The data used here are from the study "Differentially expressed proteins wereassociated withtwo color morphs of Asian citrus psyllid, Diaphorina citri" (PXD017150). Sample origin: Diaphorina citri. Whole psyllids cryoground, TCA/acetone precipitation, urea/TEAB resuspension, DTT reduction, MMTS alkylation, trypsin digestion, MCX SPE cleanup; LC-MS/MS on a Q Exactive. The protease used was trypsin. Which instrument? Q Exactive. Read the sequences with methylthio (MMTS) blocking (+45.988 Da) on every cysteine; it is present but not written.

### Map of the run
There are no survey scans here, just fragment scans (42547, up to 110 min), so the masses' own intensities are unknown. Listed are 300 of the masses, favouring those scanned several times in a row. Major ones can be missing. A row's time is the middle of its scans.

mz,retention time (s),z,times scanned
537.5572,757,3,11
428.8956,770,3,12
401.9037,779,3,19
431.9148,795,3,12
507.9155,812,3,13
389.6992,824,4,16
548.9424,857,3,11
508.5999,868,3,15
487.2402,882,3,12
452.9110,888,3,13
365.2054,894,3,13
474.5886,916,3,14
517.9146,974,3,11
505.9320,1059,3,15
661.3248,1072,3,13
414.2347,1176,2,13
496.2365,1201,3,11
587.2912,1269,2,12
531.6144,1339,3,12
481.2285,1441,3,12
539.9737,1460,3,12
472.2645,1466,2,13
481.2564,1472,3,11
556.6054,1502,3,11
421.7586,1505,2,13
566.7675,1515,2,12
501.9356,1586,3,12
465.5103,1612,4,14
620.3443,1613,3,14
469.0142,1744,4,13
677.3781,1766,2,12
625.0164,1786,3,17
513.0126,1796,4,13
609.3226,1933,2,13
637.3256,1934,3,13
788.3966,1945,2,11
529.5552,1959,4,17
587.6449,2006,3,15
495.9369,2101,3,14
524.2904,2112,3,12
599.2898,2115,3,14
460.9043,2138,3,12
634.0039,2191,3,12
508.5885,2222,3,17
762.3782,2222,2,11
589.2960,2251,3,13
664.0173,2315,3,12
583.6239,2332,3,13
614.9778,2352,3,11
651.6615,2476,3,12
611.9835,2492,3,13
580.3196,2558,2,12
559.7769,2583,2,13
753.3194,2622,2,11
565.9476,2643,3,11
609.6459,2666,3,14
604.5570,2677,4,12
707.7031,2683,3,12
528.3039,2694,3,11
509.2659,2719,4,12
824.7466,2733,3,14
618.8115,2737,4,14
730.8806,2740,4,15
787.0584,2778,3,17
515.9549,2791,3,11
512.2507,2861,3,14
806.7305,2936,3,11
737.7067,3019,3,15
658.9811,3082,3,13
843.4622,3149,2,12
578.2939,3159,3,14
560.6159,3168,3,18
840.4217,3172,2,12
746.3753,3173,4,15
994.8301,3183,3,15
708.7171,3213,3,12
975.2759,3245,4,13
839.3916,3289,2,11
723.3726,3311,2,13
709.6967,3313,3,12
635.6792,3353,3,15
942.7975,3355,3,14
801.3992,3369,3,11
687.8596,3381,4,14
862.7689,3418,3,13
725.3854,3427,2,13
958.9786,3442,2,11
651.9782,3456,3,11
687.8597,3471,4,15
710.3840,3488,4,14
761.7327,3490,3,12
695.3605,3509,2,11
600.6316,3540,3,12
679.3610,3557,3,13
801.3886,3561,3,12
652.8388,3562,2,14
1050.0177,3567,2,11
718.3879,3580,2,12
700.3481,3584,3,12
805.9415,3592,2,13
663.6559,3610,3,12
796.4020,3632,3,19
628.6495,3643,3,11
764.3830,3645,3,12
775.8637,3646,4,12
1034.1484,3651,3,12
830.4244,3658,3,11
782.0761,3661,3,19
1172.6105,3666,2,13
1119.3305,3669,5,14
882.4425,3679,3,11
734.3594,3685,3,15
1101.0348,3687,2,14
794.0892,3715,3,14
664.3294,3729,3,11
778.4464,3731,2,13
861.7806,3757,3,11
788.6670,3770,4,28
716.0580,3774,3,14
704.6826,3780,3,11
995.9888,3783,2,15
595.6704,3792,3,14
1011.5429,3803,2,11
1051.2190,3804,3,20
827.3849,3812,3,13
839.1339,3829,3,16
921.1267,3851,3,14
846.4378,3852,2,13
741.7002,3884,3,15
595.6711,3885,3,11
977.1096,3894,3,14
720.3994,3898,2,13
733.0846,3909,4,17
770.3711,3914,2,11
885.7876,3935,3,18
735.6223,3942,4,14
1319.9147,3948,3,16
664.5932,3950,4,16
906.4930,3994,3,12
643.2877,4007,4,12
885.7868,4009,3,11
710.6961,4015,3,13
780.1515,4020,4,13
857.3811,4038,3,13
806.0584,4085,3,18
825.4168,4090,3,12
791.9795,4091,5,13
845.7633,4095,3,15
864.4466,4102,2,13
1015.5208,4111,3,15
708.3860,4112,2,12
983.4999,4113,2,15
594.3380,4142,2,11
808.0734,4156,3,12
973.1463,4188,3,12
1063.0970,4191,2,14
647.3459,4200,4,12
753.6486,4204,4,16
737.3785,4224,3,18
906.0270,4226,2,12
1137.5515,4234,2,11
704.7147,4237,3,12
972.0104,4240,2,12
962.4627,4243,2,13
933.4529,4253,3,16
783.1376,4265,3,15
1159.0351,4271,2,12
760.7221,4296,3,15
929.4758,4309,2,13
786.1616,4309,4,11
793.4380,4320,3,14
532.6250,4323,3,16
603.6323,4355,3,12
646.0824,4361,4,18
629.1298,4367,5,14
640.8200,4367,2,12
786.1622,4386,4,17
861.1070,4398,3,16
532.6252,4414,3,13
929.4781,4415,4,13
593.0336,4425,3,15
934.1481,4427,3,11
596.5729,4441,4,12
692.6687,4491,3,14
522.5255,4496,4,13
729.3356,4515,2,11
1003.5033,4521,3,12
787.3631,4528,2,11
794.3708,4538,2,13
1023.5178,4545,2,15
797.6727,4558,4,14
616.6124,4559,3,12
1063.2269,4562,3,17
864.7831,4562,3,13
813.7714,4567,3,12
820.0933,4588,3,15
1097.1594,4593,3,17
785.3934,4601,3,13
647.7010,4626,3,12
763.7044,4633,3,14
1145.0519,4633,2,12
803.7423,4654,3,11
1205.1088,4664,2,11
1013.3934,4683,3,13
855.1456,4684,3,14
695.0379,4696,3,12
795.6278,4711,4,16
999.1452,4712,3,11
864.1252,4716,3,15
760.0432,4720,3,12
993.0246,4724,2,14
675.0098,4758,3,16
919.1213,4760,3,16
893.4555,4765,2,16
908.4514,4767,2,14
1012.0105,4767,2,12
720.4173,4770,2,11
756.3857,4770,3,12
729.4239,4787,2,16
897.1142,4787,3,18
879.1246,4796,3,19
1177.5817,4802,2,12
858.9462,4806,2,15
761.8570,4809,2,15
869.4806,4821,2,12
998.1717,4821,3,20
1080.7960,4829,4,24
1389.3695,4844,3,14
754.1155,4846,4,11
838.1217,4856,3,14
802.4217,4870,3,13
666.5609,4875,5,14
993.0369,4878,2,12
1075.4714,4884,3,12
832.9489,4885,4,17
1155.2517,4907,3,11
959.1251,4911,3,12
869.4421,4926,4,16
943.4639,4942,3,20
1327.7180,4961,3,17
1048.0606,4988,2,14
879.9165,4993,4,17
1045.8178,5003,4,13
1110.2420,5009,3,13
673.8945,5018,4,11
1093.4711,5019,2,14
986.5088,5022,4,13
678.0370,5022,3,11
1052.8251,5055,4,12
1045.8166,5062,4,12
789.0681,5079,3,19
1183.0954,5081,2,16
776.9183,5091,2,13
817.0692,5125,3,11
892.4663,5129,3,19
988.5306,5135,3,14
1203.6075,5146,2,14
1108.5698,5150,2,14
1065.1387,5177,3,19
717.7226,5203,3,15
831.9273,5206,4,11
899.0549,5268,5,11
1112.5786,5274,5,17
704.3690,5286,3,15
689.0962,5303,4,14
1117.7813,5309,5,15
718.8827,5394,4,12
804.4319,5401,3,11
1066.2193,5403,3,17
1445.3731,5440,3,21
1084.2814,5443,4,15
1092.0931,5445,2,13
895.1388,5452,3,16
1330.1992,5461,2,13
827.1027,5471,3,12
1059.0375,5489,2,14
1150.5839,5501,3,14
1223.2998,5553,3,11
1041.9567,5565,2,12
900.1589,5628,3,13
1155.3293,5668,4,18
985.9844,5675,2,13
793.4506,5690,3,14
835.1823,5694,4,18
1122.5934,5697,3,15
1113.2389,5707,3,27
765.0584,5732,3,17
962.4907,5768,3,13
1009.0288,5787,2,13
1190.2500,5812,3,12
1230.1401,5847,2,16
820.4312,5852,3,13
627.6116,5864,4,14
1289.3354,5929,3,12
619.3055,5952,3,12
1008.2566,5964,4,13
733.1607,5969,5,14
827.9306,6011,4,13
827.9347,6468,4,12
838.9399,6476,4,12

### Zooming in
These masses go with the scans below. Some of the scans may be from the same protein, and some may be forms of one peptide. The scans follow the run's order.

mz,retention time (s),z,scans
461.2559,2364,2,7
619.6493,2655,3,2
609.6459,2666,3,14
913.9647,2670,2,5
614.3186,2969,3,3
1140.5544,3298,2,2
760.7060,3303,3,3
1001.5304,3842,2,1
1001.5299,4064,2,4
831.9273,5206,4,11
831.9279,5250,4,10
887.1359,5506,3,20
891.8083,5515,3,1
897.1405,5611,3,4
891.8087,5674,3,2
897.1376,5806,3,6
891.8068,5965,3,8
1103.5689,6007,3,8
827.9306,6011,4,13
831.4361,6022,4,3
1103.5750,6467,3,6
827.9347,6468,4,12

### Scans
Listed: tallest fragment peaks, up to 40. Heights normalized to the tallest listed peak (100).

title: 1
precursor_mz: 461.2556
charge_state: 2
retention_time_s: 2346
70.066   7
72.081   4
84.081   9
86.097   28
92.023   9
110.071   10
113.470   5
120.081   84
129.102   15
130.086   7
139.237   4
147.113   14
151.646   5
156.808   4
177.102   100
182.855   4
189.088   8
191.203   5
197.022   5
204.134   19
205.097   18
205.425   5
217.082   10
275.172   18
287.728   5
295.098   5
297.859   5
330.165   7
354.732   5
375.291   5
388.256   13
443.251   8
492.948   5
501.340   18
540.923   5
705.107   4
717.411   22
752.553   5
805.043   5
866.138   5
Match: GFSEILAGK (prob. 0.99)
Protein: ATP synthase subunit beta (LOC103512041, A0A3Q0J398)
Fragment assignments: 147.113 = y1 | 204.134 = y2 | 275.172 = y3 | 388.256 = y4 | 501.340 = y5 | 717.411 = y7 | 205.097 = b2 | 129.102 = y1-H2O | 130.086 = y1-NH3 | 177.102 = a2 | 189.088 = internal SE-CO | 217.082 = internal SE | 330.165 = internal SEI | 443.251 = internal SEIL | 84.081 = immonium K-NH3 | 86.097 = immonium L/I | 120.081 = immonium F

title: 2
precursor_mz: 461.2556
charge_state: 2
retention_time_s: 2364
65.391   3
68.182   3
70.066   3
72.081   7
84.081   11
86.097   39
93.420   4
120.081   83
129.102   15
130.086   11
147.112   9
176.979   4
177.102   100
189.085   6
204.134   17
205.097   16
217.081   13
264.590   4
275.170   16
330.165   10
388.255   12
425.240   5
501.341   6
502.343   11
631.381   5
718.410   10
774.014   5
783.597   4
The same precursor as scan 1 and at about the same time. Shared peaks include that scan's b2, y1, y2, y3, y4 and y5.
Match: GFSEILAGK (prob. 0.99)
Protein: ATP synthase subunit beta (LOC103512041, A0A3Q0J398)
Fragment assignments: 147.112 = y1 | 204.134 = y2 | 275.170 = y3 | 388.255 = y4 | 501.341 = y5 | 205.097 = b2 | 129.102 = y1-H2O | 130.086 = y1-NH3 | 177.102 = a2 | 189.085 = internal SE-CO | 217.081 = internal SE | 330.165 = internal SEI | 84.081 = immonium K-NH3 | 86.097 = immonium L/I | 120.081 = immonium F

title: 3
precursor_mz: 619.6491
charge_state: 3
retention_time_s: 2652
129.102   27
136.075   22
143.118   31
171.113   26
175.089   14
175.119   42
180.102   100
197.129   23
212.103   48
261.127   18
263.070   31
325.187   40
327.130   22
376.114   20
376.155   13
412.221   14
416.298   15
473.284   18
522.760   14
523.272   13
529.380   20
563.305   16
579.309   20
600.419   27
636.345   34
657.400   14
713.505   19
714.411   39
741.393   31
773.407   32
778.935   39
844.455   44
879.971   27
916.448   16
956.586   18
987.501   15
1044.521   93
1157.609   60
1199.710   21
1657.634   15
Match: IM[Oxidation]DPNIIGAE[Methyl]HYNIAR (prob. 0.90)
Protein: ATP synthase subunit beta (LOC103512041, A0A3Q0J398)
Fragment assignments: 175.119 = y1 | 473.284 = y4 | 636.345 = y5 | 773.407 = y6 | 987.501 = y8 | 1044.521 = y9 | 522.760 = y9++ | 1157.609 = y10 | 579.309 = y10++ | 741.393 = y13++ | 261.127 = b2 | 376.155 = b3 | 197.129 = b2-CH4SO | 325.187 = internal PNI | 327.130 = internal DPN | 136.075 = immonium Y

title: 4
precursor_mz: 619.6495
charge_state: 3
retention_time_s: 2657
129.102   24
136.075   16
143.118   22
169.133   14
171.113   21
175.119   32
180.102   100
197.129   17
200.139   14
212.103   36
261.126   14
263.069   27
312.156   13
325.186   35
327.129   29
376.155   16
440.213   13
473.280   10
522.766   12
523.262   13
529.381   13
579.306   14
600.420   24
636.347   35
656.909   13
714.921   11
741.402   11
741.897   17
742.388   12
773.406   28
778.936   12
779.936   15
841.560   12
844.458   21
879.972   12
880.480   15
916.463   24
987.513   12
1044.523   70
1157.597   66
Same precursor as scan 3 and at about the same time. Recurring here: scan 3's y4, y5, y6, y9, y9++, y10, y10++ and y13++.
Match: IM[Oxidation]DPNIIGAE[Methyl]HYNIAR (prob. 0.90)
Protein: ATP synthase subunit beta (LOC103512041, A0A3Q0J398)
Fragment assignments: 175.119 = y1 | 473.280 = y4 | 636.347 = y5 | 773.406 = y6 | 916.463 = y7 | 1044.523 = y9 | 522.766 = y9++ | 1157.597 = y10 | 579.306 = y10++ | 741.402 = y13++ | 261.126 = b2 | 376.155 = b3 | 197.129 = b2-CH4SO | 312.156 = b3-CH4SO | 325.186 = internal PNI | 327.129 = internal DPN | 440.213 = internal DPNI | 136.075 = immonium Y | 741.897 = y13++ 13C

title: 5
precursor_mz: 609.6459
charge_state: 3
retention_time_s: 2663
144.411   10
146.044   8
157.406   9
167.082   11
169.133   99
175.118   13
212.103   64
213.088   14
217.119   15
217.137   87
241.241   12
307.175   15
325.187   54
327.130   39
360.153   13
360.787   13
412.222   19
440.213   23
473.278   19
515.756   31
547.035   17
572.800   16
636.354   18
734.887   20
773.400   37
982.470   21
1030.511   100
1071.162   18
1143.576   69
Compared with scan 3, the neutral mass is about 30.01 Da lighter. Recurring here: scan 3's y1, y4, y5 and y6.
Match: IMDPNIIGAEHYNIAR (prob. 0.90)
Protein: ATP synthase subunit beta (LOC103512041, A0A3Q0J398)
Fragment assignments: 175.118 = y1 | 473.278 = y4 | 636.354 = y5 | 773.400 = y6 | 1030.511 = y9 | 515.756 = y9++ | 1143.576 = y10 | 360.153 = b3 | 217.137 = a2 | 212.103 = internal PN | 213.088 = internal DP | 325.187 = internal PNI | 327.130 = internal DPN | 440.213 = internal DPNI

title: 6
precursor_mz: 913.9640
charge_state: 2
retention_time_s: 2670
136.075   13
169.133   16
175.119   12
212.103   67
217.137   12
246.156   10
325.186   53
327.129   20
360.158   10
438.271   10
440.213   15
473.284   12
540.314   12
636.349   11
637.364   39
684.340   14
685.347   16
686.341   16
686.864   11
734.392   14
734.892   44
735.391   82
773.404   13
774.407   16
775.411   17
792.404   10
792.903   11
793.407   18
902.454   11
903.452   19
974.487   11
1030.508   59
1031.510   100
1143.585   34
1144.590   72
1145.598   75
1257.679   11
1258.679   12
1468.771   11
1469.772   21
Same neutral mass as scan 5, at another charge and at about the same time. The peaks in common include that scan's b3, y1, y4, y5, y6, y9 and y10.
Match: IMDPNIIGAEHYNIAR (prob. 0.99)
Protein: ATP synthase subunit beta (LOC103512041, A0A3Q0J398)
Fragment assignments: 175.119 = y1 | 246.156 = y2 | 473.284 = y4 | 636.349 = y5 | 773.404 = y6 | 902.454 = y7 | 1030.508 = y9 | 1143.585 = y10 | 734.392 = y13++ | 360.158 = b3 | 684.340 = b6 | 217.137 = a2 | 325.186 = internal PNI | 327.129 = internal DPN | 438.271 = internal PNII | 440.213 = internal DPNI | 136.075 = immonium Y

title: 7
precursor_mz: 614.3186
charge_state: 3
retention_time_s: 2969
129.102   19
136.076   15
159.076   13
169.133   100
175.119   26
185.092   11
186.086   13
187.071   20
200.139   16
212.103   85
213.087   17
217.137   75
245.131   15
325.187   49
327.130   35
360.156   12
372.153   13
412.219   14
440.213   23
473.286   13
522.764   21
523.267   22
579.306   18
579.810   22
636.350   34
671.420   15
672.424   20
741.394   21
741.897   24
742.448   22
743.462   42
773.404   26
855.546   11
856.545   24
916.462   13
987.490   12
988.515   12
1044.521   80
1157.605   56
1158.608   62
Compared with scan 5, this peptide measures about 14.02 Da heavier. The peaks in common include that scan's b3, y1, y4, y5 and y6. Moved by the same mass, divided by the ion's charge: that scan's y9 to 1044.521, y9++ to 522.764, y10 to 1157.605.
Match: IMDPNIIGAE[Methyl]HYNIAR (prob. 0.90)
Protein: ATP synthase subunit beta (LOC103512041, A0A3Q0J398)
Fragment assignments: 175.119 = y1 | 473.286 = y4 | 636.350 = y5 | 773.404 = y6 | 916.462 = y7 | 987.490 = y8 | 1044.521 = y9 | 522.764 = y9++ | 1157.605 = y10 | 579.306 = y10++ | 741.394 = y13++ | 245.131 = b2 | 360.156 = b3 | 217.137 = a2 | 325.187 = internal PNI | 327.130 = internal DPN | 440.213 = internal DPNI | 136.076 = immonium Y | 523.267 = y9++ 13C | 579.810 = y10++ 13C | 741.897 = y13++ 13C | 1158.608 = y10 13C

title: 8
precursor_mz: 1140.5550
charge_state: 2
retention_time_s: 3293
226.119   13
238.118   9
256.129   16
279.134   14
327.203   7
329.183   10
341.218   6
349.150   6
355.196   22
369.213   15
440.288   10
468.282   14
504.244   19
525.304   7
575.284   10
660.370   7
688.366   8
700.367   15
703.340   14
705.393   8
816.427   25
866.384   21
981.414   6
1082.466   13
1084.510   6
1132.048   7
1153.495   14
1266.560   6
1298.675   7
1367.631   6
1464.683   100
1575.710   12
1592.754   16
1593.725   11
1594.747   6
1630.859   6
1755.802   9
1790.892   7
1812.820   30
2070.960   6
Match: IPSAVGYQPTLATDMGTMQE[Methyl]R (prob. 0.75)
Protein: ATP synthase subunit beta (LOC103512041, A0A3Q0J398), if the peptide is right
Fragment assignments: 866.384 = y7 | 981.414 = y8 | 1082.466 = y9 | 1153.495 = y10 | 1367.631 = y12 | 1464.683 = y13 | 1592.754 = y14 | 1755.802 = y15 | 1812.820 = y16 | 369.213 = b4 | 468.282 = b5 | 525.304 = b6 | 688.366 = b7 | 816.427 = b8 | 1575.710 = y14-NH3 | 341.218 = a4 | 440.288 = a5 | 660.370 = a7 | 1132.048 = parent-NH3++ | 226.119 = internal QP | 238.118 = internal PSA-H2O | 256.129 = internal PSA | 349.150 = internal GYQ | 355.196 = internal PSAV | 575.284 = internal PSAVGY

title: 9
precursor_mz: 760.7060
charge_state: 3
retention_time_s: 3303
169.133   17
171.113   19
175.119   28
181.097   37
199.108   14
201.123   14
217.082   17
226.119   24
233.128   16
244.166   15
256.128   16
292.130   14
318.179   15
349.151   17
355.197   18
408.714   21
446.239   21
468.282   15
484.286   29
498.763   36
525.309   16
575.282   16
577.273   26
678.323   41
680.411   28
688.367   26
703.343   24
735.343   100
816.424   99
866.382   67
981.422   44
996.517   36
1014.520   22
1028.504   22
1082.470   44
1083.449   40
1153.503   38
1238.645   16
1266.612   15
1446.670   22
Match: IPSAVGYQPTLATDMGTMQE[Methyl]R (prob. 0.90)
Protein: ATP synthase subunit beta (LOC103512041, A0A3Q0J398)
Fragment assignments: 175.119 = y1 | 318.179 = y2 | 446.239 = y3 | 577.273 = y4 | 678.323 = y5 | 735.343 = y6 | 866.382 = y7 | 981.422 = y8 | 1082.470 = y9 | 1153.503 = y10 | 468.282 = b5 | 525.309 = b6 | 688.367 = b7 | 816.424 = b8 | 1014.520 = b10 | 1446.670 = y13-H2O | 996.517 = b10-H2O | 171.113 = internal AV | 181.097 = internal PT-H2O | 199.108 = internal PT | 217.082 = internal TD | 226.119 = internal QP | 256.128 = internal PSA | 292.130 = internal YQ | 349.151 = internal GYQ | 355.197 = internal PSAV | 575.282 = internal PSAVGY

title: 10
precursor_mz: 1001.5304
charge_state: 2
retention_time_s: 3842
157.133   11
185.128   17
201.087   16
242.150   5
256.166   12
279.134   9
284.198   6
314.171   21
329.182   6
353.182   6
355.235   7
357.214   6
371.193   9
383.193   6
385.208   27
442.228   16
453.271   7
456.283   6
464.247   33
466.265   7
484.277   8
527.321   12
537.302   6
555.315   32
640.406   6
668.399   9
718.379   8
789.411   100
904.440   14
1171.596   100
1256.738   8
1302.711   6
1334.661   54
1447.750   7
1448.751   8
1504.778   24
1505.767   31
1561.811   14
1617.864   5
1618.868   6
Match: AIAELGIYPAVDPLDSTSR[Methyl] (prob. 0.75) or AIAELGIYPAVDPLD[Methyl]STSR (prob. 0.10)
Too few site-determining ions to place the modification firmly.
Protein: ATP synthase subunit beta (LOC103512041, A0A3Q0J398)
Fragment assignments (first sequence): 464.247 = y4 | 789.411 = y7 | 904.440 = y8 | 1171.596 = y11 | 1334.661 = y12 | 1447.750 = y13 | 1504.778 = y14 | 1617.864 = y15 | 185.128 = b2 | 256.166 = b3 | 385.208 = b4 | 555.315 = b6 | 668.399 = b7 | 537.302 = b6-H2O | 157.133 = a2 | 357.214 = a4 | 527.321 = a6 | 640.406 = a7 | 201.087 = internal AE | 284.198 = internal LGI | 314.171 = internal IAE | 371.193 = internal AELG | 383.193 = internal PAVD | 1448.751 = y13 13C | 1618.868 = y15 13C

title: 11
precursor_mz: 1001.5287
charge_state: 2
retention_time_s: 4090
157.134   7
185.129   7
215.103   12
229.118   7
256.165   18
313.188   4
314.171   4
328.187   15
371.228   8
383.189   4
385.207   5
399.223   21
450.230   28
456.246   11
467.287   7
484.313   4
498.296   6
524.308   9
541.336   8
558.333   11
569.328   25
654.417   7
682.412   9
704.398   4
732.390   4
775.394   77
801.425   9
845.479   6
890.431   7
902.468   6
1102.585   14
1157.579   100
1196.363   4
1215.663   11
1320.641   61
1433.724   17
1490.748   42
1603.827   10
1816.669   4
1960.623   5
Match: AIAE[Methyl]LGIYPAVDPLDSTSR (prob. 0.90)
Protein: ATP synthase subunit beta (LOC103512041, A0A3Q0J398)
Fragment assignments: 450.230 = y4 | 775.394 = y7 | 1157.579 = y11 | 1320.641 = y12 | 1433.724 = y13 | 1490.748 = y14 | 1603.827 = y15 | 185.129 = b2 | 256.165 = b3 | 399.223 = b4 | 569.328 = b6 | 682.412 = b7 | 845.479 = b8 | 157.134 = a2 | 371.228 = a4 | 541.336 = a6 | 654.417 = a7 | 215.103 = internal AE[Methyl] | 229.118 = internal LD | 314.171 = internal E[Methyl]LG | 328.187 = internal IAE[Methyl] | 385.207 = internal AE[Methyl]LG

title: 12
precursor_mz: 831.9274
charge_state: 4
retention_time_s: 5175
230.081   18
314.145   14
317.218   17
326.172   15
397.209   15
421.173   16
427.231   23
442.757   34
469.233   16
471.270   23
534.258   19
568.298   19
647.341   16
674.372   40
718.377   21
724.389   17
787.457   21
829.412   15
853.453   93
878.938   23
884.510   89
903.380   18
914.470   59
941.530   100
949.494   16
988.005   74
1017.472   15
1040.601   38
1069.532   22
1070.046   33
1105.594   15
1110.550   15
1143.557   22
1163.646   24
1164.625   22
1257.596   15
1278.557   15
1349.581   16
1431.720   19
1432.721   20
Match: GFSEILAGKYDHLPEVAFYM[Oxidation]VGPIEEVVAK (prob. 0.99)
Protein: ATP synthase subunit beta (LOC103512041, A0A3Q0J398)
Fragment assignments: 317.218 = y3 | 674.372 = y6 | 787.457 = y7 | 884.510 = y8 | 442.757 = y8++ | 941.530 = y9 | 471.270 = y9++ | 1040.601 = y10 | 421.173 = b4 | 534.258 = b5 | 647.341 = b6 | 718.377 = b7 | 1431.720 = b13 | 829.412 = b15++ | 914.470 = b17++ | 988.005 = b18++ | 1069.532 = b19++ | 326.172 = internal PEV | 397.209 = internal PEVA | 469.233 = internal PIEE | 568.298 = internal PIEEV | 1432.721 = b13 13C

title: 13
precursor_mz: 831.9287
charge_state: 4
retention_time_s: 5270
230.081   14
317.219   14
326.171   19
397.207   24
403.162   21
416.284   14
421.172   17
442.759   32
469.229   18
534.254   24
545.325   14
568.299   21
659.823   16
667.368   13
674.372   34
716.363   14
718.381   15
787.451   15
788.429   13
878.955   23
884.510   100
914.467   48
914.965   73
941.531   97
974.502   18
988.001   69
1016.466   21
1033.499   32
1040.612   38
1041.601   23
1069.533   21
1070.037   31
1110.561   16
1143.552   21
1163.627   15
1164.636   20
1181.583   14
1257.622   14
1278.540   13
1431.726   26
The same precursor as scan 12, but 2 min later. Shared peaks include that scan's b19++, y3, y6, y7, y8, y8++, y9 and y10.
Match: GFSEILAGKYDHLPEVAFYM[Oxidation]VGPIEEVVAK (prob. 0.99)
Protein: ATP synthase subunit beta (LOC103512041, A0A3Q0J398)
Fragment assignments: 317.219 = y3 | 416.284 = y4 | 545.325 = y5 | 674.372 = y6 | 787.451 = y7 | 884.510 = y8 | 442.759 = y8++ | 941.531 = y9 | 1040.612 = y10 | 421.172 = b4 | 534.254 = b5 | 718.381 = b7 | 1181.583 = b11 | 659.823 = b12++ | 1431.726 = b13 | 716.363 = b13++ | 878.955 = b16++ | 914.467 = b17++ | 988.001 = b18++ | 1069.533 = b19++ | 403.162 = b4-H2O | 326.171 = internal PEV | 397.207 = internal PEVA | 469.229 = internal PIEE | 568.299 = internal PIEEV | 667.368 = internal PIEEVV | 914.965 = b17++ 13C | 1070.037 = b19++ 13C

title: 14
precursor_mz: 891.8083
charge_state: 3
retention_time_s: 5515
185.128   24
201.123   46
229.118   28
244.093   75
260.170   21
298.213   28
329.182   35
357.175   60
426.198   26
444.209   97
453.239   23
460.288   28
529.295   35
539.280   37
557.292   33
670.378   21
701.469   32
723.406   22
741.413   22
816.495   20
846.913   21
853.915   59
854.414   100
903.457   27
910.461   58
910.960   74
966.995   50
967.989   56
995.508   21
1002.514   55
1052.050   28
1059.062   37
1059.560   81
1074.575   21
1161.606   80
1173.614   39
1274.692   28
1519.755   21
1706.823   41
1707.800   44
Match: SLQDIIAILGMDELSEEDKLTVAR[Methyl] (prob. 0.85)
Protein: ATP synthase subunit beta (LOC103512041, A0A3Q0J398)
Fragment assignments: 260.170 = y2 | 460.288 = y4 | 701.469 = y6 | 816.495 = y7 | 1074.575 = y9 | 1161.606 = y10 | 1274.692 = y11 | 1706.823 = y15 | 853.915 = y15++ | 910.461 = y16++ | 966.995 = y17++ | 1002.514 = y18++ | 1059.062 = y19++ | 201.123 = b2 | 329.182 = b3 | 444.209 = b4 | 557.292 = b5 | 670.378 = b6 | 741.413 = b7 | 426.198 = b4-H2O | 539.280 = b5-H2O | 723.406 = b7-H2O | 529.295 = a5 | 185.128 = internal IA | 229.118 = internal DI | 244.093 = internal QD | 298.213 = internal IIA | 357.175 = internal LQD | 854.414 = y15++ 13C | 910.960 = y16++ 13C | 1059.560 = y19++ 13C

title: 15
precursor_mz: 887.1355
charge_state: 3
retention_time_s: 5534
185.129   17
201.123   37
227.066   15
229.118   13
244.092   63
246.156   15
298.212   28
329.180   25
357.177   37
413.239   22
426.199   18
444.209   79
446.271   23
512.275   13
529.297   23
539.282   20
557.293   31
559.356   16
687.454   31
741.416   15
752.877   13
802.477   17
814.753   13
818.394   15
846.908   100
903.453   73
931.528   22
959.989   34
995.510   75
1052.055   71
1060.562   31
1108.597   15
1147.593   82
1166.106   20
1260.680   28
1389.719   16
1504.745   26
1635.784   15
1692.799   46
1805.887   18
Relative to scan 14, this peptide measures about 14.02 Da lighter. Recurring here: that scan's b2, b3, b4, b5 and b7. Shifted by that mass: scan 14's y2 to 246.156, y4 to 446.271, y6 to 687.454, y7 to 802.477, y9 to 1060.562.
Match: SLQDIIAILGMDELSEEDKLTVAR (prob. 0.99)
Protein: ATP synthase subunit beta (LOC103512041, A0A3Q0J398)
Fragment assignments: 246.156 = y2 | 446.271 = y4 | 559.356 = y5 | 687.454 = y6 | 802.477 = y7 | 931.528 = y8 | 1060.562 = y9 | 1147.593 = y10 | 1260.680 = y11 | 1389.719 = y12 | 1504.745 = y13 | 752.877 = y13++ | 1635.784 = y14 | 818.394 = y14++ | 1692.799 = y15 | 846.908 = y15++ | 1805.887 = y16 | 903.453 = y16++ | 959.989 = y17++ | 995.510 = y18++ | 1052.055 = y19++ | 1108.597 = y20++ | 1166.106 = y21++ | 201.123 = b2 | 329.180 = b3 | 444.209 = b4 | 557.293 = b5 | 741.416 = b7 | 426.199 = b4-H2O | 539.282 = b5-H2O | 529.297 = a5 | 185.129 = internal IA | 229.118 = internal DI | 244.092 = internal QD | 298.212 = internal IIA | 357.177 = internal LQD | 413.239 = internal DIIA

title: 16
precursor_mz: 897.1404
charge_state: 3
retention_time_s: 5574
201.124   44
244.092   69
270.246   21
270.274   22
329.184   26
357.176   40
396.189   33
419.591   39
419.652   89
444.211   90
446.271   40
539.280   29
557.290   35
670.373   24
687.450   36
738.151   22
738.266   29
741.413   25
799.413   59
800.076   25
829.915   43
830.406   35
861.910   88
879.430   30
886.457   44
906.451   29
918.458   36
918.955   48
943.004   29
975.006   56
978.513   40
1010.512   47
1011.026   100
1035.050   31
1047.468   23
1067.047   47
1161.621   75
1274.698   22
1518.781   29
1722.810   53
Match: SLQDIIAILGM[Oxidation]DELSE[Methyl]EDKLTVAR (prob. 0.35) or SLQDIIAILGM[Oxidation]DELSEE[Methyl]DKLTVAR (prob. 0.35) or SLQDIIAILGM[Oxidation]DELSEED[Methyl]KLTVAR (prob. 0.15)
Too few site-determining ions to place the modification firmly.
Protein: ATP synthase subunit beta (LOC103512041, A0A3Q0J398)
Fragment assignments (first sequence): 446.271 = y4 | 687.450 = y6 | 1161.621 = y10 | 1274.698 = y11 | 1518.781 = y13 | 1722.810 = y15 | 861.910 = y15++ | 918.458 = y16++ | 975.006 = y17++ | 1010.512 = y18++ | 1067.047 = y19++ | 201.124 = b2 | 329.184 = b3 | 444.211 = b4 | 557.290 = b5 | 670.373 = b6 | 741.413 = b7 | 829.915 = y15-CH4SO++ | 886.457 = y16-CH4SO++ | 943.004 = y17-CH4SO++ | 978.513 = y18-CH4SO++ | 539.280 = b5-H2O | 244.092 = internal QD | 357.176 = internal LQD | 918.955 = y16++ 13C

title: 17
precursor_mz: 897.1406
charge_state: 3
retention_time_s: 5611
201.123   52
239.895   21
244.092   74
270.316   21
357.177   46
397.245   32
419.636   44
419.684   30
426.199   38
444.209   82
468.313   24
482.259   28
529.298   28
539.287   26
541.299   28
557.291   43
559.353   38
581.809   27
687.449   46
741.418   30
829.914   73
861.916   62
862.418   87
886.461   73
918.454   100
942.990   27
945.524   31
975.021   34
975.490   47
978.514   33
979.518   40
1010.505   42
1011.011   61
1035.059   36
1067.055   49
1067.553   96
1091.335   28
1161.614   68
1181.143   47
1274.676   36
Relative to scan 14, the neutral mass is about 16.00 Da heavier. Recurring here: that scan's b2, b4, b5, b7, y10 and y11. Shifted by that mass, divided by the ion's charge: that scan's y15++ to 861.916, y16++ to 918.454, y18++ to 1010.505, y19++ to 1067.055.
Match: SLQDIIAILGM[Oxidation]DELSEE[Methyl]DKLTVAR (prob. 0.60) or SLQDIIAILGM[Oxidation]DELSEED[Methyl]KLTVAR (prob. 0.20) or SLQDIIAILGM[Oxidation]DELSE[Methyl]EDKLTVAR (prob. 0.05)
Too few site-determining ions to place the modification firmly.
Protein: ATP synthase subunit beta (LOC103512041, A0A3Q0J398)
Fragment assignments (first sequence): 559.353 = y5 | 687.449 = y6 | 945.524 = y8 | 1161.614 = y10 | 1274.676 = y11 | 861.916 = y15++ | 918.454 = y16++ | 1010.505 = y18++ | 1067.055 = y19++ | 201.123 = b2 | 444.209 = b4 | 557.291 = b5 | 741.418 = b7 | 829.914 = y15-CH4SO++ | 886.461 = y16-CH4SO++ | 978.514 = y18-CH4SO++ | 1035.059 = y19-CH4SO++ | 426.199 = b4-H2O | 539.287 = b5-H2O | 529.298 = a5 | 244.092 = internal QD | 357.177 = internal LQD | 862.418 = y15++ 13C | 1011.011 = y18++ 13C | 1067.553 = y19++ 13C

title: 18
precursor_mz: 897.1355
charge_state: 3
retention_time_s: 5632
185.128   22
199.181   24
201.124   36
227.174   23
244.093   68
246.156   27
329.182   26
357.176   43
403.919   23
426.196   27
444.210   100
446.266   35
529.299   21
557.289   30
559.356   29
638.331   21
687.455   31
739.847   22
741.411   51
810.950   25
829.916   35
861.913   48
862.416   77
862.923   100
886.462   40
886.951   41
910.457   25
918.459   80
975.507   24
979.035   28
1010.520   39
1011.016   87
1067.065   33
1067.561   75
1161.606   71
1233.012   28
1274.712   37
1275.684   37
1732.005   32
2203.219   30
Match: SLQDIIAILGM[Oxidation]DELSE[Methyl]EDKLTVAR (prob. 0.35) or SLQDIIAILGM[Oxidation]DELSEE[Methyl]DKLTVAR (prob. 0.35) or SLQDIIAILGM[Oxidation]DELSEED[Methyl]KLTVAR (prob. 0.15)
Too few site-determining ions to place the modification firmly.
Protein: ATP synthase subunit beta (LOC103512041, A0A3Q0J398)
Fragment assignments (first sequence): 246.156 = y2 | 446.266 = y4 | 559.356 = y5 | 687.455 = y6 | 1161.606 = y10 | 1274.712 = y11 | 861.913 = y15++ | 918.459 = y16++ | 1010.520 = y18++ | 1067.065 = y19++ | 201.124 = b2 | 329.182 = b3 | 444.210 = b4 | 557.289 = b5 | 741.411 = b7 | 829.916 = y15-CH4SO++ | 886.462 = y16-CH4SO++ | 426.196 = b4-H2O | 529.299 = a5 | 185.128 = internal IA | 199.181 = internal II-CO | 227.174 = internal II | 244.093 = internal QD | 357.176 = internal LQD | 862.416 = y15++ 13C | 862.923 = y15++ 13C2 | 1011.016 = y18++ 13C | 1067.561 = y19++ 13C

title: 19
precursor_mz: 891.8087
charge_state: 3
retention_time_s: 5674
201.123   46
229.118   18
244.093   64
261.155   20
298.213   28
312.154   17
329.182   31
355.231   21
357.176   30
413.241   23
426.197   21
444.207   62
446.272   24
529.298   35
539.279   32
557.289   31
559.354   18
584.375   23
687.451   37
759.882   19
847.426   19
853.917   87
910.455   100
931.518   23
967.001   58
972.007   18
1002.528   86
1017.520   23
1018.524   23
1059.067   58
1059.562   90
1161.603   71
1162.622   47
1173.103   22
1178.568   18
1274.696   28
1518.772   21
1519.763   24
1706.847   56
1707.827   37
Same precursor as scan 14, but 3 min later. A modification may sit on another residue here, which would move the fragments between the two sites. Shared peaks include that scan's y10, y11, y15, y15++, y16++, y17++, y18++ and y19++.
Match: SLQDIIAILGMDELSE[Methyl]EDKLTVAR (prob. 0.80)
Protein: ATP synthase subunit beta (LOC103512041, A0A3Q0J398), if the peptide is right
Fragment assignments: 446.272 = y4 | 559.354 = y5 | 687.451 = y6 | 931.518 = y8 | 1161.603 = y10 | 1274.696 = y11 | 1518.772 = y13 | 759.882 = y13++ | 1706.847 = y15 | 853.917 = y15++ | 910.455 = y16++ | 967.001 = y17++ | 1002.528 = y18++ | 1059.067 = y19++ | 1173.103 = y21++ | 201.123 = b2 | 329.182 = b3 | 444.207 = b4 | 557.289 = b5 | 312.154 = b3-NH3 | 426.197 = b4-H2O | 539.279 = b5-H2O | 529.298 = a5 | 229.118 = internal DI | 244.093 = internal QD | 298.213 = internal IIA | 355.231 = internal AILG | 357.176 = internal LQD | 413.241 = internal DIIA | 1059.562 = y19++ 13C | 1519.763 = y13 13C

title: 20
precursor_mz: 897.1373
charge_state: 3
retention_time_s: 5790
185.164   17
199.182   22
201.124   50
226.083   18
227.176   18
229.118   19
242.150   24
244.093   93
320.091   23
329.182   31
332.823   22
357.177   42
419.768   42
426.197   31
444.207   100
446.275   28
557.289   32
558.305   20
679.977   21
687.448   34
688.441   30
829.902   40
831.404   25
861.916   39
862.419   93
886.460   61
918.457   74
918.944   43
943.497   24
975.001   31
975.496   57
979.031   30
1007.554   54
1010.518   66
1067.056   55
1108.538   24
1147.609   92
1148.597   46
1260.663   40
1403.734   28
Against scan 14, this peptide measures about 15.99 Da heavier. Shared peaks include that scan's b2, b3, b4 and b5. Moved by the same mass, divided by the ion's charge: scan 14's y15++ to 861.916, y16++ to 918.457, y17++ to 975.001, y18++ to 1010.518, y19++ to 1067.056.
Match: SLQDIIAILGM[Oxidation]DE[Methyl]LSEEDKLTVAR (prob. 0.80) or SLQDIIAILGM[Oxidation]D[Methyl]ELSEEDKLTVAR (prob. 0.05)
Too few site-determining ions to place the modification firmly.
Protein: ATP synthase subunit beta (LOC103512041, A0A3Q0J398)
Fragment assignments (first sequence): 446.275 = y4 | 687.448 = y6 | 1147.609 = y10 | 1260.663 = y11 | 1403.734 = y12 | 861.916 = y15++ | 918.457 = y16++ | 975.001 = y17++ | 1010.518 = y18++ | 1067.056 = y19++ | 201.124 = b2 | 329.182 = b3 | 444.207 = b4 | 557.289 = b5 | 886.460 = y16-CH4SO++ | 426.197 = b4-H2O | 199.182 = internal II-CO | 227.176 = internal II | 229.118 = internal DI | 242.150 = internal LQ | 244.093 = internal QD | 320.091 = internal GM[Oxidation]D | 357.177 = internal LQD | 975.496 = y17++ 13C

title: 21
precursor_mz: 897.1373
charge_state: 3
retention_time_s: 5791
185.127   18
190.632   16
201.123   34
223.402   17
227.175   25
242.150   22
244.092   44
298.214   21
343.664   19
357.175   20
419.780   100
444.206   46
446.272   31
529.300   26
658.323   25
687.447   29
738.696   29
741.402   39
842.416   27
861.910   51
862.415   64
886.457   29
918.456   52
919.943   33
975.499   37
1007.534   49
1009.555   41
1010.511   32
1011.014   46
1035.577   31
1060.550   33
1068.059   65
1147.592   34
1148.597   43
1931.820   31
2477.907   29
Match: unknown

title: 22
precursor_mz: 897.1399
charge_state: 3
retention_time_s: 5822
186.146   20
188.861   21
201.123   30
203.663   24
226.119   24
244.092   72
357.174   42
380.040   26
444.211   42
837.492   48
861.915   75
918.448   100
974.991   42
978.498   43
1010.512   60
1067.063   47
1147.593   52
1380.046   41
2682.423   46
Match: unknown

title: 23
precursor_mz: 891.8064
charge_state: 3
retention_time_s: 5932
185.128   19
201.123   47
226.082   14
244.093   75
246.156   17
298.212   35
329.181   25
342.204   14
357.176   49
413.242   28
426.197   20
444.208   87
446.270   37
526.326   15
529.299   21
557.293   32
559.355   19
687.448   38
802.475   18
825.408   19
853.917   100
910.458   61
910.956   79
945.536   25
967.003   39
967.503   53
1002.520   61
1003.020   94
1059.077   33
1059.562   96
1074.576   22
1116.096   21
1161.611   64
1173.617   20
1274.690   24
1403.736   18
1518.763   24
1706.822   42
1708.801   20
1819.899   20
Same precursor as scan 14, but 7 min later. A modification may sit on another residue here, which would move the fragments between the two sites. Recurring here: scan 14's y9, y10, y11, y15, y15++, y16++, y17++ and y18++.
Match: SLQDIIAILGMDELSEE[Methyl]DKLTVAR (prob. 0.85)
Protein: ATP synthase subunit beta (LOC103512041, A0A3Q0J398)
Fragment assignments: 246.156 = y2 | 446.270 = y4 | 559.355 = y5 | 687.448 = y6 | 802.475 = y7 | 945.536 = y8 | 1074.576 = y9 | 1161.611 = y10 | 1274.690 = y11 | 1403.736 = y12 | 1518.763 = y13 | 825.408 = y14++ | 1706.822 = y15 | 853.917 = y15++ | 1819.899 = y16 | 910.458 = y16++ | 967.003 = y17++ | 1002.520 = y18++ | 201.123 = b2 | 329.181 = b3 | 444.208 = b4 | 557.293 = b5 | 426.197 = b4-H2O | 529.299 = a5 | 185.128 = internal IA | 244.093 = internal QD | 298.212 = internal IIA | 342.204 = internal DII | 357.176 = internal LQD | 413.242 = internal DIIA | 910.956 = y16++ 13C | 967.503 = y17++ 13C | 1003.020 = y18++ 13C

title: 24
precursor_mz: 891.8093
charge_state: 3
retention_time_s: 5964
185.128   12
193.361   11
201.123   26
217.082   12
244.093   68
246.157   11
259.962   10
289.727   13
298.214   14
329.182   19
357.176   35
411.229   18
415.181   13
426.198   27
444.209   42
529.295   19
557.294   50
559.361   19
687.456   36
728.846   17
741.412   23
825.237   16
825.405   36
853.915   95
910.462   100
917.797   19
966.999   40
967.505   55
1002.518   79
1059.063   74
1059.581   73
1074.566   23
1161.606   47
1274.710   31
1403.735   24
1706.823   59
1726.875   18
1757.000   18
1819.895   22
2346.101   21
Match: SLQDIIAILGMDELSE[Methyl]EDKLTVAR (prob. 0.35) or SLQDIIAILGMDELSEE[Methyl]DKLTVAR (prob. 0.35) or SLQDIIAILGMDELSEED[Methyl]KLTVAR (prob. 0.15)
Too few site-determining ions to place the modification firmly.
Protein: ATP synthase subunit beta (LOC103512041, A0A3Q0J398)
Fragment assignments (first sequence): 246.157 = y2 | 559.361 = y5 | 687.456 = y6 | 1074.566 = y9 | 1161.606 = y10 | 1274.710 = y11 | 1403.735 = y12 | 825.405 = y14++ | 1706.823 = y15 | 853.915 = y15++ | 1819.895 = y16 | 910.462 = y16++ | 966.999 = y17++ | 1002.518 = y18++ | 1059.063 = y19++ | 201.123 = b2 | 329.182 = b3 | 444.209 = b4 | 557.294 = b5 | 741.412 = b7 | 426.198 = b4-H2O | 529.295 = a5 | 185.128 = internal IA | 244.093 = internal QD | 298.214 = internal IIA | 357.176 = internal LQD | 967.505 = y17++ 13C

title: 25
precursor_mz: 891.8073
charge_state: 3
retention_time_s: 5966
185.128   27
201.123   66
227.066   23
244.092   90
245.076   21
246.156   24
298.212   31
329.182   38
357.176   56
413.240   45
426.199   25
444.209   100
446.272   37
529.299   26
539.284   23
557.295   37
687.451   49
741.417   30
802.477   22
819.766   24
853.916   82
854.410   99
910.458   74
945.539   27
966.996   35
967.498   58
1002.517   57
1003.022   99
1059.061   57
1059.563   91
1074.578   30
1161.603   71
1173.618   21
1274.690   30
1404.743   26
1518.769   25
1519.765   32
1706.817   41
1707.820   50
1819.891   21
The same precursor as scan 23. The peaks in common include that scan's y11, y13, y15, y15++, y16, y16++, y17++ and y18++.
Match: SLQDIIAILGMDELSEE[Methyl]DKLTVAR (prob. 0.85)
Protein: ATP synthase subunit beta (LOC103512041, A0A3Q0J398)
Fragment assignments: 246.156 = y2 | 446.272 = y4 | 687.451 = y6 | 802.477 = y7 | 945.539 = y8 | 1074.578 = y9 | 1161.603 = y10 | 1274.690 = y11 | 1518.769 = y13 | 1706.817 = y15 | 853.916 = y15++ | 1819.891 = y16 | 910.458 = y16++ | 966.996 = y17++ | 1002.517 = y18++ | 1059.061 = y19++ | 201.123 = b2 | 329.182 = b3 | 444.209 = b4 | 557.295 = b5 | 741.417 = b7 | 426.199 = b4-H2O | 539.284 = b5-H2O | 529.299 = a5 | 185.128 = internal IA | 227.066 = internal DE-H2O | 244.092 = internal QD | 245.076 = internal DE | 298.212 = internal IIA | 357.176 = internal LQD | 413.240 = internal DIIA | 854.410 = y15++ 13C | 967.498 = y17++ 13C | 1003.022 = y18++ 13C | 1059.563 = y19++ 13C | 1519.765 = y13 13C | 1707.820 = y15 13C

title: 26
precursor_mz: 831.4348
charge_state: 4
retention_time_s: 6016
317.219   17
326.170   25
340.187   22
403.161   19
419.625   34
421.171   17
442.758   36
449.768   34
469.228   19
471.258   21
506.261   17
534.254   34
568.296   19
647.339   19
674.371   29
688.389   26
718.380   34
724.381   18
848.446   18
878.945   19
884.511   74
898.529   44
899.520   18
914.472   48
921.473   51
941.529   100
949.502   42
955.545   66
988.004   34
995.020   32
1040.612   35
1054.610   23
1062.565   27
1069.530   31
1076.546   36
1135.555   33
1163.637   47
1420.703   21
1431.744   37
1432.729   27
Match: GFSEILAGKYDHLPEVAFYMVGPIEE[Methyl]VVAK (prob. 0.15) or GFSEILAGKYDHLPEVAFYMVGPIE[Methyl]EVVAK (prob. 0.15)
Too few site-determining ions to place the modification firmly.
Protein: ATP synthase subunit beta (LOC103512041, A0A3Q0J398), if the peptide is right
Fragment assignments (first sequence): 317.219 = y3 | 688.389 = y6 | 898.529 = y8 | 449.768 = y8++ | 955.545 = y9 | 1054.610 = y10 | 421.171 = b4 | 534.254 = b5 | 647.339 = b6 | 718.380 = b7 | 1431.744 = b13 | 878.945 = b16++ | 914.472 = b17++ | 988.004 = b18++ | 1069.530 = b19++ | 1062.565 = y19-H2O++ | 403.161 = b4-H2O | 506.261 = a5 | 326.170 = internal PEV | 340.187 = internal LPE

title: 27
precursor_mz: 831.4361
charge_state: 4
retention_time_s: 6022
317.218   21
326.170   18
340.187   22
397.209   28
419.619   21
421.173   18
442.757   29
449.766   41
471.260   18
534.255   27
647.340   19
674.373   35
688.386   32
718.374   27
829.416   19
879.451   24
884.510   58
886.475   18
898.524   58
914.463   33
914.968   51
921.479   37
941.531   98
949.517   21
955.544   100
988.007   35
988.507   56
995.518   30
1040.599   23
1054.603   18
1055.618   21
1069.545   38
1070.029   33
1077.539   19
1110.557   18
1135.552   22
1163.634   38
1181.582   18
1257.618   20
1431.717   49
Match: GFSEILAGKYDHLPEVAFYMVGPIE[Methyl]EVVAK (prob. 0.40) or GFSEILAGKYDHLPEVAFYMVGPIEE[Methyl]VVAK (prob. 0.40)
Too few site-determining ions to place the modification firmly.
Protein: ATP synthase subunit beta (LOC103512041, A0A3Q0J398), if the peptide is right
Fragment assignments (first sequence): 317.218 = y3 | 688.386 = y6 | 898.524 = y8 | 449.766 = y8++ | 955.544 = y9 | 1054.603 = y10 | 421.173 = b4 | 534.255 = b5 | 647.340 = b6 | 718.374 = b7 | 1181.582 = b11 | 1431.717 = b13 | 829.416 = b15++ | 914.463 = b17++ | 988.007 = b18++ | 1069.545 = b19++ | 886.475 = b9-NH3 | 326.170 = internal PEV | 340.187 = internal LPE | 397.209 = internal PEVA | 914.968 = b17++ 13C | 988.507 = b18++ 13C

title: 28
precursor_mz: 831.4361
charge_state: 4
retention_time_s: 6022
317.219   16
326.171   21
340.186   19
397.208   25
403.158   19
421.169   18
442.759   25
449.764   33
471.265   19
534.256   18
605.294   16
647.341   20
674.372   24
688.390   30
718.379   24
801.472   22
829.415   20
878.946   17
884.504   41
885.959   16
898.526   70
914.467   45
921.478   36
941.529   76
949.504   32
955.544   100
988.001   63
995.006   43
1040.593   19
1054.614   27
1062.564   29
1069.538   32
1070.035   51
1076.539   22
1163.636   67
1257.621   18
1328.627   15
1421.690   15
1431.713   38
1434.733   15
Match: GFSEILAGKYDHLPEVAFYMVGPIE[Methyl]EVVAK (prob. 0.40) or GFSEILAGKYDHLPEVAFYMVGPIEE[Methyl]VVAK (prob. 0.40)
Too few site-determining ions to place the modification firmly.
Protein: ATP synthase subunit beta (LOC103512041, A0A3Q0J398)
Fragment assignments (first sequence): 317.219 = y3 | 688.390 = y6 | 801.472 = y7 | 898.526 = y8 | 449.764 = y8++ | 955.544 = y9 | 1054.614 = y10 | 421.169 = b4 | 534.256 = b5 | 647.341 = b6 | 718.379 = b7 | 1431.713 = b13 | 829.415 = b15++ | 878.946 = b16++ | 914.467 = b17++ | 988.001 = b18++ | 1069.538 = b19++ | 1062.564 = y19-H2O++ | 403.158 = b4-H2O | 326.171 = internal PEV | 340.186 = internal LPE | 397.208 = internal PEVA | 1070.035 = b19++ 13C

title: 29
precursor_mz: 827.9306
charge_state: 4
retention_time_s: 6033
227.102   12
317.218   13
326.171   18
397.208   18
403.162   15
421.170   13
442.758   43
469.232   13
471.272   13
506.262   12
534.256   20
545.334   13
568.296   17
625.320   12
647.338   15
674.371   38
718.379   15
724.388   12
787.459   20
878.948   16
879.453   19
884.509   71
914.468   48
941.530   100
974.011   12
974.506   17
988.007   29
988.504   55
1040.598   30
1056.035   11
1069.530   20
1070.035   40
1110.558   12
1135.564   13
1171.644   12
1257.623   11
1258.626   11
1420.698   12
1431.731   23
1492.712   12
Against scan 12, this peptide measures about 15.99 Da lighter. Shared peaks include that scan's y3, y6, y7, y8, y8++, y9, y9++ and y10.
Match: GFSEILAGKYDHLPEVAFYMVGPIEEVVAK (prob. 0.99)
Protein: ATP synthase subunit beta (LOC103512041, A0A3Q0J398)
Fragment assignments: 317.218 = y3 | 545.334 = y5 | 674.371 = y6 | 787.459 = y7 | 884.509 = y8 | 442.758 = y8++ | 941.530 = y9 | 471.272 = y9++ | 1040.598 = y10 | 1171.644 = y11 | 421.170 = b4 | 534.256 = b5 | 647.338 = b6 | 718.379 = b7 | 1431.731 = b13 | 878.948 = b16++ | 914.468 = b17++ | 988.007 = b18++ | 1069.530 = b19++ | 1056.035 = y19-NH3++ | 403.162 = b4-H2O | 506.262 = a5 | 227.102 = internal PE | 326.171 = internal PEV | 397.208 = internal PEVA | 469.232 = internal PIEE | 568.296 = internal PIEEV | 879.453 = b16++ 13C | 988.504 = b18++ 13C | 1070.035 = b19++ 13C

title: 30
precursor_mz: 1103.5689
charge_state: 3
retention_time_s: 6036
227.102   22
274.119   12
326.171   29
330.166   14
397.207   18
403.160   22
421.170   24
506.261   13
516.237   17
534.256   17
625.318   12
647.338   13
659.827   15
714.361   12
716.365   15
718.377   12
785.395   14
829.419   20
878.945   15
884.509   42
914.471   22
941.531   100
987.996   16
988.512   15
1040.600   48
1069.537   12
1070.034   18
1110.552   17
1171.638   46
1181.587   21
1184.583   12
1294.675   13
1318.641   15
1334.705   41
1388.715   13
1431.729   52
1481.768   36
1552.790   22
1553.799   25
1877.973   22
Same neutral mass as scan 29, in a different charge state and at about the same time. Shared peaks include that scan's b16++, b17++, b18++, b19++, y8, y9, y10 and y11.
Match: GFSEILAGKYDHLPEVAFYMVGPIEEVVAK (prob. 0.99)
Protein: ATP synthase subunit beta (LOC103512041, A0A3Q0J398)
Fragment assignments: 884.509 = y8 | 941.531 = y9 | 1040.600 = y10 | 1171.638 = y11 | 1334.705 = y12 | 1481.768 = y13 | 1552.790 = y14 | 1877.973 = y17 | 421.170 = b4 | 534.256 = b5 | 647.338 = b6 | 718.377 = b7 | 1181.587 = b11 | 1318.641 = b12 | 659.827 = b12++ | 1431.729 = b13 | 716.365 = b13++ | 829.419 = b15++ | 878.945 = b16++ | 914.471 = b17++ | 987.996 = b18++ | 1069.537 = b19++ | 1184.583 = b21++ | 274.119 = b3-H2O | 403.160 = b4-H2O | 516.237 = b5-H2O | 506.261 = a5 | 227.102 = internal PE | 326.171 = internal PEV | 330.166 = internal SEI | 397.207 = internal PEVA | 1070.034 = b19++ 13C | 1553.799 = y14 13C

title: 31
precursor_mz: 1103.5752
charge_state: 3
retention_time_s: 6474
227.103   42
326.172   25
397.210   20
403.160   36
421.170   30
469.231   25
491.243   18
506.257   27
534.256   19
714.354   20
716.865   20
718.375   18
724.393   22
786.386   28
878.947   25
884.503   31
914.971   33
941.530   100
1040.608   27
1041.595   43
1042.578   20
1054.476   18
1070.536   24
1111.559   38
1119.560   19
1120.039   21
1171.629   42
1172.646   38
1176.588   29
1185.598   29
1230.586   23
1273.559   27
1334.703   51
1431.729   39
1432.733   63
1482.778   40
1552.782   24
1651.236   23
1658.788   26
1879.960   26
The same neutral mass as scan 29, in a different charge state, but 7 min later. The peaks in common include that scan's b5, b7, b13, b16++, y8, y9, y10 and y11.
Match: GFSEILAGKYDHLPEVAFYMVGPIEEVVAK (prob. 0.90)
Protein: ATP synthase subunit beta (LOC103512041, A0A3Q0J398)
Fragment assignments: 884.503 = y8 | 941.530 = y9 | 1040.608 = y10 | 1171.629 = y11 | 1334.703 = y12 | 1552.782 = y14 | 421.170 = b4 | 534.256 = b5 | 718.375 = b7 | 1431.729 = b13 | 878.947 = b16++ | 403.160 = b4-H2O | 506.257 = a5 | 326.172 = internal PEV | 397.210 = internal PEVA | 469.231 = internal PIEE | 1432.733 = b13 13C

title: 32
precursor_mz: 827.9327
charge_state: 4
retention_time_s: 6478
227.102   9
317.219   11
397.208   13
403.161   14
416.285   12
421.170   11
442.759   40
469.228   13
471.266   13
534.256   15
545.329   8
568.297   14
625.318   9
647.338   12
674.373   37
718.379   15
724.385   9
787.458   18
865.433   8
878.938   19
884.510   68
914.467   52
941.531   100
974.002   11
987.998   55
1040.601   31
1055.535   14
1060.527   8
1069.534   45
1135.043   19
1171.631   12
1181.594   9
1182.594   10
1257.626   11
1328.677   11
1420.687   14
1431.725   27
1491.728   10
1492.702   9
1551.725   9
The same neutral mass as scan 31, in a different charge state and at about the same time. Shared peaks include scan 31's b5, b7, b13, b16++, y8, y9, y10 and y11.
Match: GFSEILAGKYDHLPEVAFYMVGPIEEVVAK (prob. 0.99)
Protein: ATP synthase subunit beta (LOC103512041, A0A3Q0J398)
Fragment assignments: 317.219 = y3 | 416.285 = y4 | 545.329 = y5 | 674.373 = y6 | 787.458 = y7 | 884.510 = y8 | 442.759 = y8++ | 941.531 = y9 | 471.266 = y9++ | 1040.601 = y10 | 1171.631 = y11 | 421.170 = b4 | 534.256 = b5 | 647.338 = b6 | 718.379 = b7 | 1181.594 = b11 | 1431.725 = b13 | 878.938 = b16++ | 914.467 = b17++ | 987.998 = b18++ | 1069.534 = b19++ | 1135.043 = b20++ | 403.161 = b4-H2O | 1060.527 = b19-H2O++ | 227.102 = internal PE | 397.208 = internal PEVA | 469.228 = internal PIEE | 568.297 = internal PIEEV | 1182.594 = b11 13C

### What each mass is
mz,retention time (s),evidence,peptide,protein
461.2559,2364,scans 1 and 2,GFSEILAGK,ATP synthase subunit beta (A0A3Q0J398)
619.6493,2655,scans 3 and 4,IM[Oxidation]DPNIIGAE[Methyl]HYNIAR,ATP synthase subunit beta (A0A3Q0J398)
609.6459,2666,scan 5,IMDPNIIGAEHYNIAR,ATP synthase subunit beta (A0A3Q0J398)
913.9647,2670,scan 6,IMDPNIIGAEHYNIAR,ATP synthase subunit beta (A0A3Q0J398)
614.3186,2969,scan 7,IMDPNIIGAE[Methyl]HYNIAR,ATP synthase subunit beta (A0A3Q0J398)
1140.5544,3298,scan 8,IPSAVGYQPTLATDMGTMQE[Methyl]R (uncertain),"ATP synthase subunit beta (A0A3Q0J398), if the peptide is right"
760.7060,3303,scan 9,IPSAVGYQPTLATDMGTMQE[Methyl]R,ATP synthase subunit beta (A0A3Q0J398)
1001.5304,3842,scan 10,AIAELGIYPAVDPLDSTSR[Methyl] (site uncertain),ATP synthase subunit beta (A0A3Q0J398)
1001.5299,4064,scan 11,AIAE[Methyl]LGIYPAVDPLDSTSR,ATP synthase subunit beta (A0A3Q0J398)
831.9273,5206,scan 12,GFSEILAGKYDHLPEVAFYM[Oxidation]VGPIEEVVAK,ATP synthase subunit beta (A0A3Q0J398)
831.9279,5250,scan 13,GFSEILAGKYDHLPEVAFYM[Oxidation]VGPIEEVVAK,ATP synthase subunit beta (A0A3Q0J398)
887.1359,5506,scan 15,SLQDIIAILGMDELSEEDKLTVAR,ATP synthase subunit beta (A0A3Q0J398)
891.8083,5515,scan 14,SLQDIIAILGMDELSEEDKLTVAR[Methyl],ATP synthase subunit beta (A0A3Q0J398)
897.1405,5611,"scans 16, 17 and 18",SLQDIIAILGM[Oxidation]DELSEE[Methyl]DKLTVAR (site uncertain),ATP synthase subunit beta (A0A3Q0J398)
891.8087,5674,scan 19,SLQDIIAILGMDELSE[Methyl]EDKLTVAR (uncertain),"ATP synthase subunit beta (A0A3Q0J398), if the peptide is right"
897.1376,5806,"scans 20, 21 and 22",SLQDIIAILGM[Oxidation]DE[Methyl]LSEEDKLTVAR (site uncertain),ATP synthase subunit beta (A0A3Q0J398)
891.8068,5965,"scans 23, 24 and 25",SLQDIIAILGMDELSEE[Methyl]DKLTVAR,ATP synthase subunit beta (A0A3Q0J398)
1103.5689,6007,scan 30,GFSEILAGKYDHLPEVAFYMVGPIEEVVAK,ATP synthase subunit beta (A0A3Q0J398)
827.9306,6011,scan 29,GFSEILAGKYDHLPEVAFYMVGPIEEVVAK,ATP synthase subunit beta (A0A3Q0J398)
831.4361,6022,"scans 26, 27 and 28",GFSEILAGKYDHLPEVAFYMVGPIE[Methyl]EVVAK (site uncertain),ATP synthase subunit beta (A0A3Q0J398)
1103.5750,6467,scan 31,GFSEILAGKYDHLPEVAFYMVGPIEEVVAK,ATP synthase subunit beta (A0A3Q0J398)
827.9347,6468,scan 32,GFSEILAGKYDHLPEVAFYMVGPIEEVVAK,ATP synthase subunit beta (A0A3Q0J398)

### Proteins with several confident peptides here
- Scans 1, 2, 3, 4, 5, 6, 7, 9, 10, 11, 12, 13, 14, 15, 16, 17, 18, 20, 23, 24, 25, 28, 29, 30, 31 and 32: 6 peptides of ATP synthase subunit beta (LOC103512041, A0A3Q0J398). These scans cover residues 94-114, 157-191, 202-225 and 259-288 of its 295 residues. Scans 8, 19, 26 and 27 may belong here too.